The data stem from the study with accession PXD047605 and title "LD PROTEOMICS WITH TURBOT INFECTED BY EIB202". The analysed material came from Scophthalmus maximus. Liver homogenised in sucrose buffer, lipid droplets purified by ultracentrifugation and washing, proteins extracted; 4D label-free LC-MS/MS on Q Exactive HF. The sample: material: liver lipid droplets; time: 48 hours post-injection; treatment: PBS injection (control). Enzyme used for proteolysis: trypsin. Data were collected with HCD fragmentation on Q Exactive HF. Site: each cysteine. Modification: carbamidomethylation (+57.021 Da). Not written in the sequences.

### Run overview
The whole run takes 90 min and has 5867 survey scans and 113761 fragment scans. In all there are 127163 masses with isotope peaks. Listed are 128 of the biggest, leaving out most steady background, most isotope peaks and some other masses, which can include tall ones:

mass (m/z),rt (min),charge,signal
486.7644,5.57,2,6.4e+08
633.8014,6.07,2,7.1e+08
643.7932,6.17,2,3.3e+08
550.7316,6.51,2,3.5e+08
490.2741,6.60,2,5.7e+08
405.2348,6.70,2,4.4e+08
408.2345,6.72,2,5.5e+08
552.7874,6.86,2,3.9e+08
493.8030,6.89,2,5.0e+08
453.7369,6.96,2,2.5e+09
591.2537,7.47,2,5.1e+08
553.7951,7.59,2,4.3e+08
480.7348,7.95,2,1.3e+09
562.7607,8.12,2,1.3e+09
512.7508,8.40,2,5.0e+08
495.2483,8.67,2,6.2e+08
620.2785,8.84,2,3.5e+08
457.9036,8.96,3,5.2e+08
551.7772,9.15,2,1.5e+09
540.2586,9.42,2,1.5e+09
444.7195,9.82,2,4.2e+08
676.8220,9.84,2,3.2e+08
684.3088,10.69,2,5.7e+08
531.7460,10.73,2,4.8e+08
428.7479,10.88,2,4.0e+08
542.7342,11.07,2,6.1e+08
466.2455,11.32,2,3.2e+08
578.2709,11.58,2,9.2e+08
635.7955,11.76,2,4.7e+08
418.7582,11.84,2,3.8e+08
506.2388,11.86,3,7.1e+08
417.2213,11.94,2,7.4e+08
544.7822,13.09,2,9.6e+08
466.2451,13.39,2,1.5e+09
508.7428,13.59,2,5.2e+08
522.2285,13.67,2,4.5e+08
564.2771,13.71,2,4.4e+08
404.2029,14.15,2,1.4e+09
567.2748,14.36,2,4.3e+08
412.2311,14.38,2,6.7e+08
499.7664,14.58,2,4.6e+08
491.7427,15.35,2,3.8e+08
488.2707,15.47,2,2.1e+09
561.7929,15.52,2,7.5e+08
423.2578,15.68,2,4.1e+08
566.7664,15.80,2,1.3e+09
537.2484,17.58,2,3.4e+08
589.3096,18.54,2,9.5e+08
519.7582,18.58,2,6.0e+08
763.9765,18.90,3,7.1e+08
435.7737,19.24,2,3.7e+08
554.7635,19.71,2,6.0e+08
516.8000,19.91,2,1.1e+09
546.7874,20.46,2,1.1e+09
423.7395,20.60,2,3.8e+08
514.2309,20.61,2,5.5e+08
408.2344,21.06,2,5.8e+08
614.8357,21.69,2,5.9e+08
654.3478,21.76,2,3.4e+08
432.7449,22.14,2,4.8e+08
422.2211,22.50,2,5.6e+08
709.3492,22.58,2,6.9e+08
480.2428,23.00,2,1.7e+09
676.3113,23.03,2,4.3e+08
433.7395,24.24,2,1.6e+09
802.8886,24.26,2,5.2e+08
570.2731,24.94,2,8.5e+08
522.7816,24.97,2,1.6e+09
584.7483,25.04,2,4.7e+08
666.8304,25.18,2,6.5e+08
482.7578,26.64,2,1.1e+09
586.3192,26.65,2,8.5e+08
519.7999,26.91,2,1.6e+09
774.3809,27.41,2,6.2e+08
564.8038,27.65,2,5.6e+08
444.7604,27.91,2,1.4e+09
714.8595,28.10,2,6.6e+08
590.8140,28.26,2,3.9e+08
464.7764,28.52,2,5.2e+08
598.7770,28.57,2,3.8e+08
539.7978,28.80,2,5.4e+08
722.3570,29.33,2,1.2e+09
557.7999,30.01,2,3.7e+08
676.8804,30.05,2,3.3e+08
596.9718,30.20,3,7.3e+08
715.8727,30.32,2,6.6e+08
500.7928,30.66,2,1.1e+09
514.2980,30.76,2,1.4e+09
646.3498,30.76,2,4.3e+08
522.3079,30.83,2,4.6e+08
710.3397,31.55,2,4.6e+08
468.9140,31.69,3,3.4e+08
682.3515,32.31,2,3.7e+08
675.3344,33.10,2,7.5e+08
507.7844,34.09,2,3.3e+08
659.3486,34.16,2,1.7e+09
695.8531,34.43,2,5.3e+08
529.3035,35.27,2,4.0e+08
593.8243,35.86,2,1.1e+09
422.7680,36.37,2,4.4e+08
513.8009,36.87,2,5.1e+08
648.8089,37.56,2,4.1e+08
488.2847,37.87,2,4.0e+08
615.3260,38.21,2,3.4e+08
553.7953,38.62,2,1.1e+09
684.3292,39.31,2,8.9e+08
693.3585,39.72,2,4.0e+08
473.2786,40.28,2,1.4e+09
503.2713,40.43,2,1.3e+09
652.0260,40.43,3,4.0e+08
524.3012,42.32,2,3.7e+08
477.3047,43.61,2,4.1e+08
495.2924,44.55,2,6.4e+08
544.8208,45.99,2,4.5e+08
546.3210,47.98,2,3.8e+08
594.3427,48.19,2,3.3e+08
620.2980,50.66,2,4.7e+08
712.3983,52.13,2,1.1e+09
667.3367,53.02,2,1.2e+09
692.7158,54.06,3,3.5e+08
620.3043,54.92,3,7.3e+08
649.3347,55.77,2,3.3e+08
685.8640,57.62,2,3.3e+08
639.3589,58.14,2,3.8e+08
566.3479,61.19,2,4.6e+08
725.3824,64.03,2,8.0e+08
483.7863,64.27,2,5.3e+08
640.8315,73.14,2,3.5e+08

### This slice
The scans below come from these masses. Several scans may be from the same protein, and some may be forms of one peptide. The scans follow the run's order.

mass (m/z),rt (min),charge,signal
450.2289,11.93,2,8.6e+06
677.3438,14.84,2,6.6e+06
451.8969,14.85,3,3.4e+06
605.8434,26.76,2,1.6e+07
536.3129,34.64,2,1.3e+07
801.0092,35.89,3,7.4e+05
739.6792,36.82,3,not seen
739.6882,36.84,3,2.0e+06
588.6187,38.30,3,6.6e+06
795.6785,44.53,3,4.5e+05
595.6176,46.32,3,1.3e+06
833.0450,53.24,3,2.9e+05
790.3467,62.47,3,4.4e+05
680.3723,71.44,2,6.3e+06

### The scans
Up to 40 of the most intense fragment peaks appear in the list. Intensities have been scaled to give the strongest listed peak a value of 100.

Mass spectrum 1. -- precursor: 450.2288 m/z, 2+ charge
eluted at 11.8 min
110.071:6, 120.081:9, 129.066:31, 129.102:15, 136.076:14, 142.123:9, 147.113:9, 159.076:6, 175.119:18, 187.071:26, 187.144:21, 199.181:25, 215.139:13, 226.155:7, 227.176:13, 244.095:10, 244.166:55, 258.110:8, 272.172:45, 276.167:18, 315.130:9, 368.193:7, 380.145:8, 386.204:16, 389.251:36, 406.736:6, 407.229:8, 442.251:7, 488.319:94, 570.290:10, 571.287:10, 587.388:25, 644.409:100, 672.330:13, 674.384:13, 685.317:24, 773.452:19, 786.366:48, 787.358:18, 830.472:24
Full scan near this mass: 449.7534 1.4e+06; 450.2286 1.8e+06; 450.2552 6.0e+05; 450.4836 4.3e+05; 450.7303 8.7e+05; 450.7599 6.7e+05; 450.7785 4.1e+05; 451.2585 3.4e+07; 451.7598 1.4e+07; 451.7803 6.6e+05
Top hit: ITDYYPK - 99%
Fragment assignments: 147.113 y1 | 244.166 y2 | 407.229 y3 | 570.290 y4 | 685.317 y5 | 786.366 y6 | 215.139 b2 | 129.102 y1-H2O | 226.155 y2-H2O | 187.144 a2 | 380.145 internal-TDY | 136.076 immonium Y

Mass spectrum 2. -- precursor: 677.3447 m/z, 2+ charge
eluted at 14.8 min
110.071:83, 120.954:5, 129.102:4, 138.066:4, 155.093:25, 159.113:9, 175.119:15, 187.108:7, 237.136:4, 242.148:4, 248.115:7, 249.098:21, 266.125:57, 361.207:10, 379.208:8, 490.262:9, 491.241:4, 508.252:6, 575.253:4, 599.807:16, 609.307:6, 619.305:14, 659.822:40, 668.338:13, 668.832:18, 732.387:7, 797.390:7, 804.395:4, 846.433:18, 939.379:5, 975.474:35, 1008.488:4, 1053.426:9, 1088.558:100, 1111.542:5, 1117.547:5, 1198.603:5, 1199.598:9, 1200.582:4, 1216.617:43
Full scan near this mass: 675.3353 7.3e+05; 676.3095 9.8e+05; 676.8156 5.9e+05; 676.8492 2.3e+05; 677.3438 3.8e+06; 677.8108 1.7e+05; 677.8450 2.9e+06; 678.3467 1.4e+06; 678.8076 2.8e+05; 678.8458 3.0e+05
Top hit: HQLENLEESVR - 99%
Fragment assignments: 175.119 y1 | 490.262 y4 | 619.305 y5 | 732.387 y6 | 846.433 y7 | 975.474 y8 | 1088.558 y9 | 1216.617 y10 | 266.125 b2 | 379.208 b3 | 508.252 b4 | 1198.603 y10-H2O | 1199.598 y10-NH3 | 599.807 y10-H2O++ | 248.115 b2-H2O | 249.098 b2-NH3 | 668.338 precursor-H2O++ | 668.832 precursor-NH3++ | 159.113 internal-SV-CO | 187.108 internal-SV | 242.148 internal-QL | 110.071 immonium H

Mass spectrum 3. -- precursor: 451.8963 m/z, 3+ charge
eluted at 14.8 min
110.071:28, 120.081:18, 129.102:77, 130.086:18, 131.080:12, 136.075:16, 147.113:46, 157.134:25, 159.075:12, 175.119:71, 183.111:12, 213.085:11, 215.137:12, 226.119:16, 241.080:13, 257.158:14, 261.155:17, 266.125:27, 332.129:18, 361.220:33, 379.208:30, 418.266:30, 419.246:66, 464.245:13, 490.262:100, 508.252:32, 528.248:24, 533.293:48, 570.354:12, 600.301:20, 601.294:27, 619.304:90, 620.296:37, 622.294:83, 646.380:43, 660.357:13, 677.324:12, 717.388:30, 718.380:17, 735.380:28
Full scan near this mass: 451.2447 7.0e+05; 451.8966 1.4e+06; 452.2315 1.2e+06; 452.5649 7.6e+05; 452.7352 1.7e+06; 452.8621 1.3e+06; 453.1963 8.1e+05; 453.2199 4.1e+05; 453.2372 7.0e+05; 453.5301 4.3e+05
The same neutral mass as scan 2, at another charge and at about the same time. Recurring here: scan 2's b2, b3, b4, y1, y4 and y5.
Top hit: HQLENLEESVR - 99%
Fragment assignments: 175.119 y1 | 361.220 y3 | 490.262 y4 | 619.304 y5 | 266.125 b2 | 379.208 b3 | 508.252 b4 | 622.294 b5 | 735.380 b6 | 257.158 y2-NH3 | 601.294 y5-H2O | 600.301 y10-NH3++ | 110.071 immonium H

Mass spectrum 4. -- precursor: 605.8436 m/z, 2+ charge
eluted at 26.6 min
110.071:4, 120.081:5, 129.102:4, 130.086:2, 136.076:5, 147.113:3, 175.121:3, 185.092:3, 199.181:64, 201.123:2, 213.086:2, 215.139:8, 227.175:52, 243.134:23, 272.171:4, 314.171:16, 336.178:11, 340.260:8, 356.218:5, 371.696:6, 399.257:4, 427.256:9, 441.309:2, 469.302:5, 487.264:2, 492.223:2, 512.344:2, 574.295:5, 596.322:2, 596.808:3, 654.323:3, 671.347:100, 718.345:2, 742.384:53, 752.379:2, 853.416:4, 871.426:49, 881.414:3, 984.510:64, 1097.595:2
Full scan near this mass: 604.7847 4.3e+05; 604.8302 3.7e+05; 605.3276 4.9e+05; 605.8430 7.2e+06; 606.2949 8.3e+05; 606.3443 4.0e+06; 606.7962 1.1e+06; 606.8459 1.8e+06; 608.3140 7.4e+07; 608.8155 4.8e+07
Top hit: LILEAPSSQPR - 99%
Fragment assignments: 175.121 y1 | 272.171 y2 | 487.264 y4 | 574.295 y5 | 671.347 y6 | 336.178 y6++ | 742.384 y7 | 371.696 y7++ | 871.426 y8 | 984.510 y9 | 1097.595 y10 | 227.175 b2 | 340.260 b3 | 469.302 b4 | 654.323 y6-NH3 | 853.416 y8-H2O | 199.181 a2 | 441.309 a4 | 185.092 internal-PS | 215.139 internal-LE-CO | 243.134 internal-LE | 314.171 internal-LEA | 356.218 internal-ILE | 427.256 internal-ILEA

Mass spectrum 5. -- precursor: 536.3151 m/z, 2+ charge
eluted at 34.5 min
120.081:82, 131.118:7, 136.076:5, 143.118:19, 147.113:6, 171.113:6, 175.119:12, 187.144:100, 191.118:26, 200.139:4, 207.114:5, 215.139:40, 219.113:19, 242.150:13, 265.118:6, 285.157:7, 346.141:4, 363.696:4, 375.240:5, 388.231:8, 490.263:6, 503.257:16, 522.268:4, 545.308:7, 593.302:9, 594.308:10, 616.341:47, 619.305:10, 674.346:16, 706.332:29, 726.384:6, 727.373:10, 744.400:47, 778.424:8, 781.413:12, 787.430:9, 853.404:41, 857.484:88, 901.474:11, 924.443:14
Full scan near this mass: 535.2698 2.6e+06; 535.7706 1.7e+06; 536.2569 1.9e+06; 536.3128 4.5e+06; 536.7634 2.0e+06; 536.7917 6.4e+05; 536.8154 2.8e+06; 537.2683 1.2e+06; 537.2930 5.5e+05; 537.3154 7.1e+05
Top hit: TILQLDNVR - 90%
Fragment assignments: 175.119 y1 | 388.231 y3 | 503.257 y4 | 616.341 y5 | 744.400 y6 | 857.484 y7 | 215.139 b2 | 726.384 y6-H2O | 727.373 y6-NH3 | 363.696 y6-H2O++ | 781.413 b7-NH3 | 187.144 a2 | 242.150 internal-LQ
Likely co-fragmented peptide: GLNLEQLER, 2+, precursor 536.29. Ions: 171.113 b2 | 285.157 b3 | 545.308 y4 | 674.346 y5 | 787.430 y6 | 901.474 y7

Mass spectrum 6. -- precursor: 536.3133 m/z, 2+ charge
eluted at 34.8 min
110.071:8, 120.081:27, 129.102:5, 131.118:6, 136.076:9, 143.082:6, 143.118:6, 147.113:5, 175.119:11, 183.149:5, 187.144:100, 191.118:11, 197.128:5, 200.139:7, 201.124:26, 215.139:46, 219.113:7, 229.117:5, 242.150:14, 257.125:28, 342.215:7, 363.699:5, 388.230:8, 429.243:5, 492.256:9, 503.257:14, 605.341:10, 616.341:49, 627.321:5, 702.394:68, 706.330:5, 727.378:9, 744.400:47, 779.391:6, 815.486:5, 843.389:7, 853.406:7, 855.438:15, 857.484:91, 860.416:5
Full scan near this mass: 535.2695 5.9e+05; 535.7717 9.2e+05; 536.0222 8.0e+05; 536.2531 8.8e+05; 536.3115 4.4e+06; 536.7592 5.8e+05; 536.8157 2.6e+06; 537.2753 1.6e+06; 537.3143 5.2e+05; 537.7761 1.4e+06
The same precursor as scan 5 and at about the same time. Shared peaks include scan 5's b2, y1, y3, y4, y5, y6 and y7.
Top hit: TILQLDNVR - 99%
Fragment assignments: 175.119 y1 | 388.230 y3 | 503.257 y4 | 616.341 y5 | 744.400 y6 | 857.484 y7 | 429.243 y7++ | 215.139 b2 | 727.378 y6-NH3 | 363.699 y6-H2O++ | 197.128 b2-H2O | 187.144 a2 | 201.124 internal-LD-CO | 229.117 internal-LD | 242.150 internal-LQ

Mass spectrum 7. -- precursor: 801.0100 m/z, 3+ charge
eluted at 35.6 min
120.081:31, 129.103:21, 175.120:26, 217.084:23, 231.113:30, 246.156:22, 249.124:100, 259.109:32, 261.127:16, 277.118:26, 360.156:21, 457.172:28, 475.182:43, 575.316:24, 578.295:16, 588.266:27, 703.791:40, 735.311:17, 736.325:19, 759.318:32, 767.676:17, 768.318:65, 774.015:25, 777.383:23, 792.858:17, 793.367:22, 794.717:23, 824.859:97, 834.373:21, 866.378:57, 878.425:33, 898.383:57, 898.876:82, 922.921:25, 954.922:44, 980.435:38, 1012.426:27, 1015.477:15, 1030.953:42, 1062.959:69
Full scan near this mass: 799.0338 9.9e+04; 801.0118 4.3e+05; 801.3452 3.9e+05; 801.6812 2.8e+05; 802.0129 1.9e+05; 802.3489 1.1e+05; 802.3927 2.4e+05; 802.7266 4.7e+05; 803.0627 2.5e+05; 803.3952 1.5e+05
Top hit: EFTDLM(+15.99)IEM(+15.99)EDHTSDLSEAR - 99%
Fragment assignments: 175.120 y1 | 246.156 y2 | 575.316 y5 | 777.383 y7 | 878.425 y8 | 1015.477 y9 | 703.791 y12++ | 768.318 y13++ | 824.859 y14++ | 898.383 y15++ | 954.922 y16++ | 1012.426 y17++ | 1062.959 y18++ | 277.118 b2 | 759.318 y13-H2O++ | 792.858 y14-CH4SO++ | 866.378 y15-CH4SO++ | 922.921 y16-CH4SO++ | 980.435 y17-CH4SO++ | 1030.953 y18-CH4SO++ | 259.109 b2-H2O | 360.156 b3-H2O | 475.182 b4-H2O | 588.266 b5-H2O | 735.311 b6-H2O | 249.124 a2 | 217.084 internal-TD | 261.127 internal-LM(+15.99) | 120.081 immonium F | 793.367 y14-CH4SO++ M+1

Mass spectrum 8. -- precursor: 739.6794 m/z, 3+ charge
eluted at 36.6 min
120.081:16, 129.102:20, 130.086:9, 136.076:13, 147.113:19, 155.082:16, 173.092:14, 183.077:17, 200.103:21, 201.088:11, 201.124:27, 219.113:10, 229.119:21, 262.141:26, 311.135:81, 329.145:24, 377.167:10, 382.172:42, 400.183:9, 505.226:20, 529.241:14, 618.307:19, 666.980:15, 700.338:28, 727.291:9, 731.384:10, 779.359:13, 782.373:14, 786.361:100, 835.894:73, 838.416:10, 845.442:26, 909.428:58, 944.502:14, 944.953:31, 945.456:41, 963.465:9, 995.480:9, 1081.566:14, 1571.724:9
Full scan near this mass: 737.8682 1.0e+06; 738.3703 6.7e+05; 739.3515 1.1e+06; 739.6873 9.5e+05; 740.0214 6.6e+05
Top hit: EAQAFVGDASCHVNILQDDK - 99%
Fragment assignments: 147.113 y1 | 262.141 y2 | 377.167 y3 | 505.226 y4 | 618.307 y5 | 845.442 y7 | 944.502 y8 | 1081.566 y9 | 700.338 y12++ | 1571.724 y14 | 786.361 y14++ | 835.894 y15++ | 909.428 y16++ | 944.953 y17++ | 201.088 b2 | 329.145 b3 | 400.183 b4 | 129.102 y1-H2O | 130.086 y1-NH3 | 183.077 b2-H2O | 311.135 b3-H2O | 382.172 b4-H2O | 529.241 b5-H2O | 173.092 a2 | 200.103 internal-AQ | 219.113 internal-AF | 120.081 immonium F | 945.456 y17++ M+1

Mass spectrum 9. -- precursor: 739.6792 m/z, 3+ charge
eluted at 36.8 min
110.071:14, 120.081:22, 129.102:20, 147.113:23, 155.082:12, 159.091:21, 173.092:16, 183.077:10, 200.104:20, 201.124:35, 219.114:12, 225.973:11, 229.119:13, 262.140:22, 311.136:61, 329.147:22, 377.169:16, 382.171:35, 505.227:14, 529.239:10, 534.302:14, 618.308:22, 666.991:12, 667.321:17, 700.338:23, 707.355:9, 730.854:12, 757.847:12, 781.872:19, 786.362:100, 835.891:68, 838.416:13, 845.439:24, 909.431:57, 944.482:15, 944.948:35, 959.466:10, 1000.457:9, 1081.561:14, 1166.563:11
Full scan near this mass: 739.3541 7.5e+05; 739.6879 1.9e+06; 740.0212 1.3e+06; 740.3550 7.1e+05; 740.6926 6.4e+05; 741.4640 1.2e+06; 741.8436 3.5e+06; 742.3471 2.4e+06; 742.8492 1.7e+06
The same precursor as scan 8 and at about the same time. Shared peaks include that scan's y5, y7, y9, y12++, y14++, y15++, y16++ and y17++.
Top hit: EAQAFVGDASCHVNILQDDK - 99%
Fragment assignments: 147.113 y1 | 262.140 y2 | 377.169 y3 | 505.227 y4 | 618.308 y5 | 845.439 y7 | 1081.561 y9 | 700.338 y12++ | 757.847 y13++ | 786.362 y14++ | 835.891 y15++ | 909.431 y16++ | 944.948 y17++ | 329.147 b3 | 129.102 y1-H2O | 1000.457 y18-NH3++ | 183.077 b2-H2O | 311.136 b3-H2O | 382.171 b4-H2O | 529.239 b5-H2O | 173.092 a2 | 200.104 internal-AQ | 219.114 internal-AF | 110.071 immonium H | 120.081 immonium F

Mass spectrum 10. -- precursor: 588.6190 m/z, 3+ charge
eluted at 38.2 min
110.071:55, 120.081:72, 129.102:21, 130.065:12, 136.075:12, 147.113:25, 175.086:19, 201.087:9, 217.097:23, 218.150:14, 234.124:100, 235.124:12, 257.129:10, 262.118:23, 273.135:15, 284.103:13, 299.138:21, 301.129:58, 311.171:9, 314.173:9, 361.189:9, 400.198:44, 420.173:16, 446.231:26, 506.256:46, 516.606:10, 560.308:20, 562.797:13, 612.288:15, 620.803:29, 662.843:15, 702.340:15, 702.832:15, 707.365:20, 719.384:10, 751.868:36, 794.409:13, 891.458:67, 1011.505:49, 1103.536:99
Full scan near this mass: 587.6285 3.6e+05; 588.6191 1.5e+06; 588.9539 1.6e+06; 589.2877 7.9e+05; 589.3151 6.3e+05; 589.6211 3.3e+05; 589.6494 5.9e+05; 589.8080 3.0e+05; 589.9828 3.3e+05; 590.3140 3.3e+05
Top hit: NFVYHPDPSFNDLAK - 99%
Fragment assignments: 147.113 y1 | 218.150 y2 | 560.308 y5 | 707.365 y6 | 794.409 y7 | 891.458 y8 | 446.231 y8++ | 1103.536 y10 | 620.803 y11++ | 702.340 y12++ | 751.868 y13++ | 262.118 b2 | 361.189 b3 | 129.102 y1-H2O | 612.288 y11-NH3++ | 234.124 a2 | 273.135 internal-YH-CO | 301.129 internal-YH | 400.198 internal-VYH | 110.071 immonium H | 120.081 immonium F | 136.075 immonium Y

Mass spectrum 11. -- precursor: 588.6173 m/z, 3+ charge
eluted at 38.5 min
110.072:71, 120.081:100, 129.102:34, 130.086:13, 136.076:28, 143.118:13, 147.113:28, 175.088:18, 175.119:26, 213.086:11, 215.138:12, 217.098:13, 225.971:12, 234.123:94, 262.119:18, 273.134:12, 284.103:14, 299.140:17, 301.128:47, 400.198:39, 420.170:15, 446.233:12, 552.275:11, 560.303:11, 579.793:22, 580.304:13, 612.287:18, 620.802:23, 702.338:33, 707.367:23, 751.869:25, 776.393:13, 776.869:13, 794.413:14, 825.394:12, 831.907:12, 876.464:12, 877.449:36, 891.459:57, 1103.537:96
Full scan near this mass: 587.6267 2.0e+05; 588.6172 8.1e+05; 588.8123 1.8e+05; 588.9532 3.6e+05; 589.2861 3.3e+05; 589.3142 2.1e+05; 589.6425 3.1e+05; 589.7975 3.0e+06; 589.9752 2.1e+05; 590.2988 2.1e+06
Same precursor as scan 10 and at about the same time. The peaks in common include scan 10's y6, y7, y8, y8++, y10, y11++, y12++ and y13++.
Top hit: NFVYHPDPSFNDLAK - 99%
Fragment assignments: 147.113 y1 | 560.303 y5 | 707.367 y6 | 794.413 y7 | 891.459 y8 | 446.233 y8++ | 1103.537 y10 | 552.275 y10++ | 620.802 y11++ | 702.338 y12++ | 751.869 y13++ | 825.394 y14++ | 262.119 b2 | 129.102 y1-H2O | 130.086 y1-NH3 | 776.393 y7-H2O | 612.287 y11-NH3++ | 234.123 a2 | 213.086 internal-PD | 273.134 internal-YH-CO | 301.128 internal-YH | 400.198 internal-VYH | 110.072 immonium H | 120.081 immonium F | 136.076 immonium Y

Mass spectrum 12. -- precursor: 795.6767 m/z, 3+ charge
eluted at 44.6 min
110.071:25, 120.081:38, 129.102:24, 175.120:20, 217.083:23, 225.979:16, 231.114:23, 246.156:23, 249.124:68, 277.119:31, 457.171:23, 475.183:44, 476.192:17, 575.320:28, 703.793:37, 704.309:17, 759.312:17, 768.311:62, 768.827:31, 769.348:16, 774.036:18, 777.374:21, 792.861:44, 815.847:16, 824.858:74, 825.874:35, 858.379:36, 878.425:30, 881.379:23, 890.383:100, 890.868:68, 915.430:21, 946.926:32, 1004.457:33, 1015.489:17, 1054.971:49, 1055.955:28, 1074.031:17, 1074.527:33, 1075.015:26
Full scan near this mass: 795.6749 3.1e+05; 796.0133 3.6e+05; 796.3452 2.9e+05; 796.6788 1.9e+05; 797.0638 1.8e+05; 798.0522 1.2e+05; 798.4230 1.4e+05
Against scan 7, the neutral mass is about 16.00 Da lighter. The peaks in common include that scan's y2, y5, y7, y8, y9, y12++, y13++ and y14++. Shifted by that mass, divided by the ion's charge: that scan's y15++ to 890.383, y16++ to 946.926, y18++ to 1054.971.
Top hit: EFTDLMIEM(+15.99)EDHTSDLSEAR - 99%
Fragment assignments: 175.120 y1 | 246.156 y2 | 575.320 y5 | 777.374 y7 | 878.425 y8 | 1015.489 y9 | 703.793 y12++ | 768.311 y13++ | 824.858 y14++ | 890.383 y15++ | 946.926 y16++ | 1054.971 y18++ | 277.119 b2 | 759.312 y13-H2O++ | 792.861 y14-CH4SO++ | 815.847 y14-H2O++ | 858.379 y15-CH4SO++ | 881.379 y15-H2O++ | 475.183 b4-H2O | 249.124 a2 | 217.083 internal-TD | 110.071 immonium H | 120.081 immonium F

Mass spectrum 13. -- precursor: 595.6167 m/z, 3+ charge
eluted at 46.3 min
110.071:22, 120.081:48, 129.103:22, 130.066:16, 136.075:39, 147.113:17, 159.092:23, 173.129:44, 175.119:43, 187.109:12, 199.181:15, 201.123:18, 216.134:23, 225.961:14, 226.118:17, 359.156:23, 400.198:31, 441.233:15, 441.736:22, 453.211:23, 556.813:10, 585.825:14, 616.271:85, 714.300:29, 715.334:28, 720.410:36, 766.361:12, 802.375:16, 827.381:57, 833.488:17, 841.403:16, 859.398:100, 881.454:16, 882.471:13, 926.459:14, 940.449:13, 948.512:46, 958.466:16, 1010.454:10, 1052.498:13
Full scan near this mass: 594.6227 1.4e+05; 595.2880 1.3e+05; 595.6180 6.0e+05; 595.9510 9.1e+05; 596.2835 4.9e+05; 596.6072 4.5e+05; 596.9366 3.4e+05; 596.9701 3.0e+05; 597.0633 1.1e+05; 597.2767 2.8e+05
Top hit: FGHGEWLVGSVYYDR - 99%
Fragment assignments: 175.119 y1 | 453.211 y3 | 616.271 y4 | 715.334 y5 | 802.375 y6 | 859.398 y7 | 958.466 y8 | 714.300 b6 | 827.381 b7 | 926.459 b8 | 940.449 y8-H2O | 1052.498 b10-H2O | 187.109 internal-SV | 110.071 immonium H | 120.081 immonium F | 136.075 immonium Y | 159.092 immonium W

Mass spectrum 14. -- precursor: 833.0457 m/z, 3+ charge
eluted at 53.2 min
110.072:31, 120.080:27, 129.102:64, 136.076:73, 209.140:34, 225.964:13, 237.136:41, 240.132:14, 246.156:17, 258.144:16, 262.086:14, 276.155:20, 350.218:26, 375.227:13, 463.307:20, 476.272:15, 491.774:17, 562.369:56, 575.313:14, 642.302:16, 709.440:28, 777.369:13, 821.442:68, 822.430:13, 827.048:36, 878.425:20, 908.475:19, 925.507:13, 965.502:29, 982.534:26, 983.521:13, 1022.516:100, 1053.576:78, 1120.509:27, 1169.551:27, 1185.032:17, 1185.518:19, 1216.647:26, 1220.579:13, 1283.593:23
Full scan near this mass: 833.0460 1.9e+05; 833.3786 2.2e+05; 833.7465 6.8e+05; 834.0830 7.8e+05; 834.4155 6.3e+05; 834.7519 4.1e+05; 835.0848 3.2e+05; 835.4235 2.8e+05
Against scan 7, the neutral mass is about 96.11 Da heavier. Shared peaks include that scan's y2, y5, y7 and y8.
Top hit: KEFTDLMIEMEDHTSDLSEAR - 90%
Fragment assignments: 246.156 y2 | 575.313 y5 | 777.369 y7 | 878.425 y8 | 1120.509 y19++ | 1185.032 y20++ | 258.144 b2 | 240.132 b2-H2O | 1220.579 b10-H2O | 827.048 precursor-H2O+++ | 110.072 immonium H | 120.080 immonium F
Likely co-fragmented peptide: HVIIVFTDGAYNM(+15.99)GGSPTFTVEK, 3+, precursor 833.75. Ions: 237.136 b2 | 276.155 y2 | 350.218 b3 | 375.227 y3 | 476.272 y4 | 562.369 b5 | 709.440 b6 | 821.442 y7 | 908.475 y8 | 982.534 b9 | 1022.516 y10 | 1053.576 b10 | 1169.551 y11 | 1283.593 y12

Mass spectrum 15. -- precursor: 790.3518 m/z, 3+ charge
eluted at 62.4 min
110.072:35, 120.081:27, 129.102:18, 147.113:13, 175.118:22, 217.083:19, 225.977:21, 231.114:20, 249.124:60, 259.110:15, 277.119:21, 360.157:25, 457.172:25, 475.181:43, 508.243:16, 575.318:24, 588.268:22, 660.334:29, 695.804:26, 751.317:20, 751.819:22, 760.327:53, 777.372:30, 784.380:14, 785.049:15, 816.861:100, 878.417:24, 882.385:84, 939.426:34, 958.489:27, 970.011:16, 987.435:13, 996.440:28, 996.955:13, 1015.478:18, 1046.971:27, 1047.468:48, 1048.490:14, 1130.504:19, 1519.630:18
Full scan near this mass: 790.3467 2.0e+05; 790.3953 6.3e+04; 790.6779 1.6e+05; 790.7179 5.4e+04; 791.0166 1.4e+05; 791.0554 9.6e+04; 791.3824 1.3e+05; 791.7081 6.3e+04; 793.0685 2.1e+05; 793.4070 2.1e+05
Relative to scan 12, the neutral mass is about 15.97 Da lighter. Shared peaks include that scan's b2, y1, y5, y7, y8 and y9. Moved by the same mass, divided by the ion's charge: that scan's y12++ to 695.804, y13++ to 760.327, y14++ to 816.861, y15++ to 882.385, y18++ to 1046.971.
Top hit: EFTDLMIEMEDHTSDLSEAR - 90%
Fragment assignments: 175.118 y1 | 575.318 y5 | 777.372 y7 | 878.417 y8 | 1015.478 y9 | 508.243 y9++ | 1130.504 y10 | 695.804 y12++ | 1519.630 y13 | 760.327 y13++ | 816.861 y14++ | 882.385 y15++ | 996.440 y17++ | 1046.971 y18++ | 277.119 b2 | 751.317 y13-H2O++ | 751.819 y13-NH3++ | 987.435 y17-H2O++ | 259.110 b2-H2O | 360.157 b3-H2O | 475.181 b4-H2O | 588.268 b5-H2O | 249.124 a2 | 217.083 internal-TD | 110.072 immonium H | 120.081 immonium F | 1047.468 y18++ M+1

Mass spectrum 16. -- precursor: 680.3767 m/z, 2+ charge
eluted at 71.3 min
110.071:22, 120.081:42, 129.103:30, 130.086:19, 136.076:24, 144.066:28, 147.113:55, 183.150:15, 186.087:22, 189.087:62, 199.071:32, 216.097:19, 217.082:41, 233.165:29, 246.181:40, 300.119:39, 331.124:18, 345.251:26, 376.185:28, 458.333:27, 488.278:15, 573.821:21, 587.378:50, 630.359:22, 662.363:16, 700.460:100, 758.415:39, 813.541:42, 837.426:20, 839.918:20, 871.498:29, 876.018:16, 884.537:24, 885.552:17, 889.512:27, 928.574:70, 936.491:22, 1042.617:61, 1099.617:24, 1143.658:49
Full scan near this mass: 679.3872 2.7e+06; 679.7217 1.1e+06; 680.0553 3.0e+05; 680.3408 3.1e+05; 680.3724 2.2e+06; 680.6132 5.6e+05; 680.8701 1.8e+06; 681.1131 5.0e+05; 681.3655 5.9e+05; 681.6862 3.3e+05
Top hit: DTTNDLLELVVK - 90%
Fragment assignments: 147.113 y1 | 246.181 y2 | 345.251 y3 | 458.333 y4 | 587.378 y5 | 700.460 y6 | 813.541 y7 | 928.574 y8 | 1042.617 y9 | 1143.658 y10 | 217.082 b2 | 129.103 y1-H2O | 130.086 y1-NH3 | 199.071 b2-H2O | 300.119 b3-H2O | 189.087 a2 | 216.097 internal-TN | 331.124 internal-TND

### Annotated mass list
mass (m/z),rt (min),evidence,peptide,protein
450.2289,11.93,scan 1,ITDYYPK,Putative plexin-B2-like (A0A2U9B3F2)
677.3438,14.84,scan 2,HQLENLEESVR,Putative plexin-B2-like (A0A2U9B3F2)
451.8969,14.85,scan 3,HQLENLEESVR,Putative plexin-B2-like (A0A2U9B3F2)
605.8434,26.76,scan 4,LILEAPSSQPR,Putative plexin-B2-like (A0A2U9B3F2)
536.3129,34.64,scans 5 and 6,TILQLDNVR,Putative plexin-B2-like (A0A2U9B3F2)
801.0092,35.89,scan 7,EFTDLM(+15.99)IEM(+15.99)EDHTSDLSEAR,Putative plexin-B2-like (A0A2U9B3F2)
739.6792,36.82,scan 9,EAQAFVGDASCHVNILQDDK,Putative plexin-B2-like (A0A2U9B3F2)
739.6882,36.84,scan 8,EAQAFVGDASCHVNILQDDK,Putative plexin-B2-like (A0A2U9B3F2)
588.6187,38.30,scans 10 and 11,NFVYHPDPSFNDLAK,Putative plexin-B2-like (A0A2U9B3F2)
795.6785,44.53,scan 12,EFTDLMIEM(+15.99)EDHTSDLSEAR,Putative plexin-B2-like (A0A2U9B3F2)
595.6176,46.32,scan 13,FGHGEWLVGSVYYDR,Putative plexin-B2-like (A0A2U9B3F2)
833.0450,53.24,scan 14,KEFTDLMIEMEDHTSDLSEAR,Putative plexin-B2-like (A0A2U9B3F2)
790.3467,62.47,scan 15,EFTDLMIEMEDHTSDLSEAR,Putative plexin-B2-like (A0A2U9B3F2)
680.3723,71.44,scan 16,DTTNDLLELVVK,Putative plexin-B2-like (A0A2U9B3F2)

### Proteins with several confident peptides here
- Scans 1, 2, 3, 4, 5, 6, 7, 8, 9, 10, 11, 12, 13, 14, 15 and 16: 10 peptides of Putative plexin-B2-like (SMAX5B_019274, A0A2U9B3F2). These scans cover residues 1040-1046, 1121-1129, 1134-1148, 1172-1202, 1211-1237, 1281-1291 and 1296-1316 of its 1881 residues.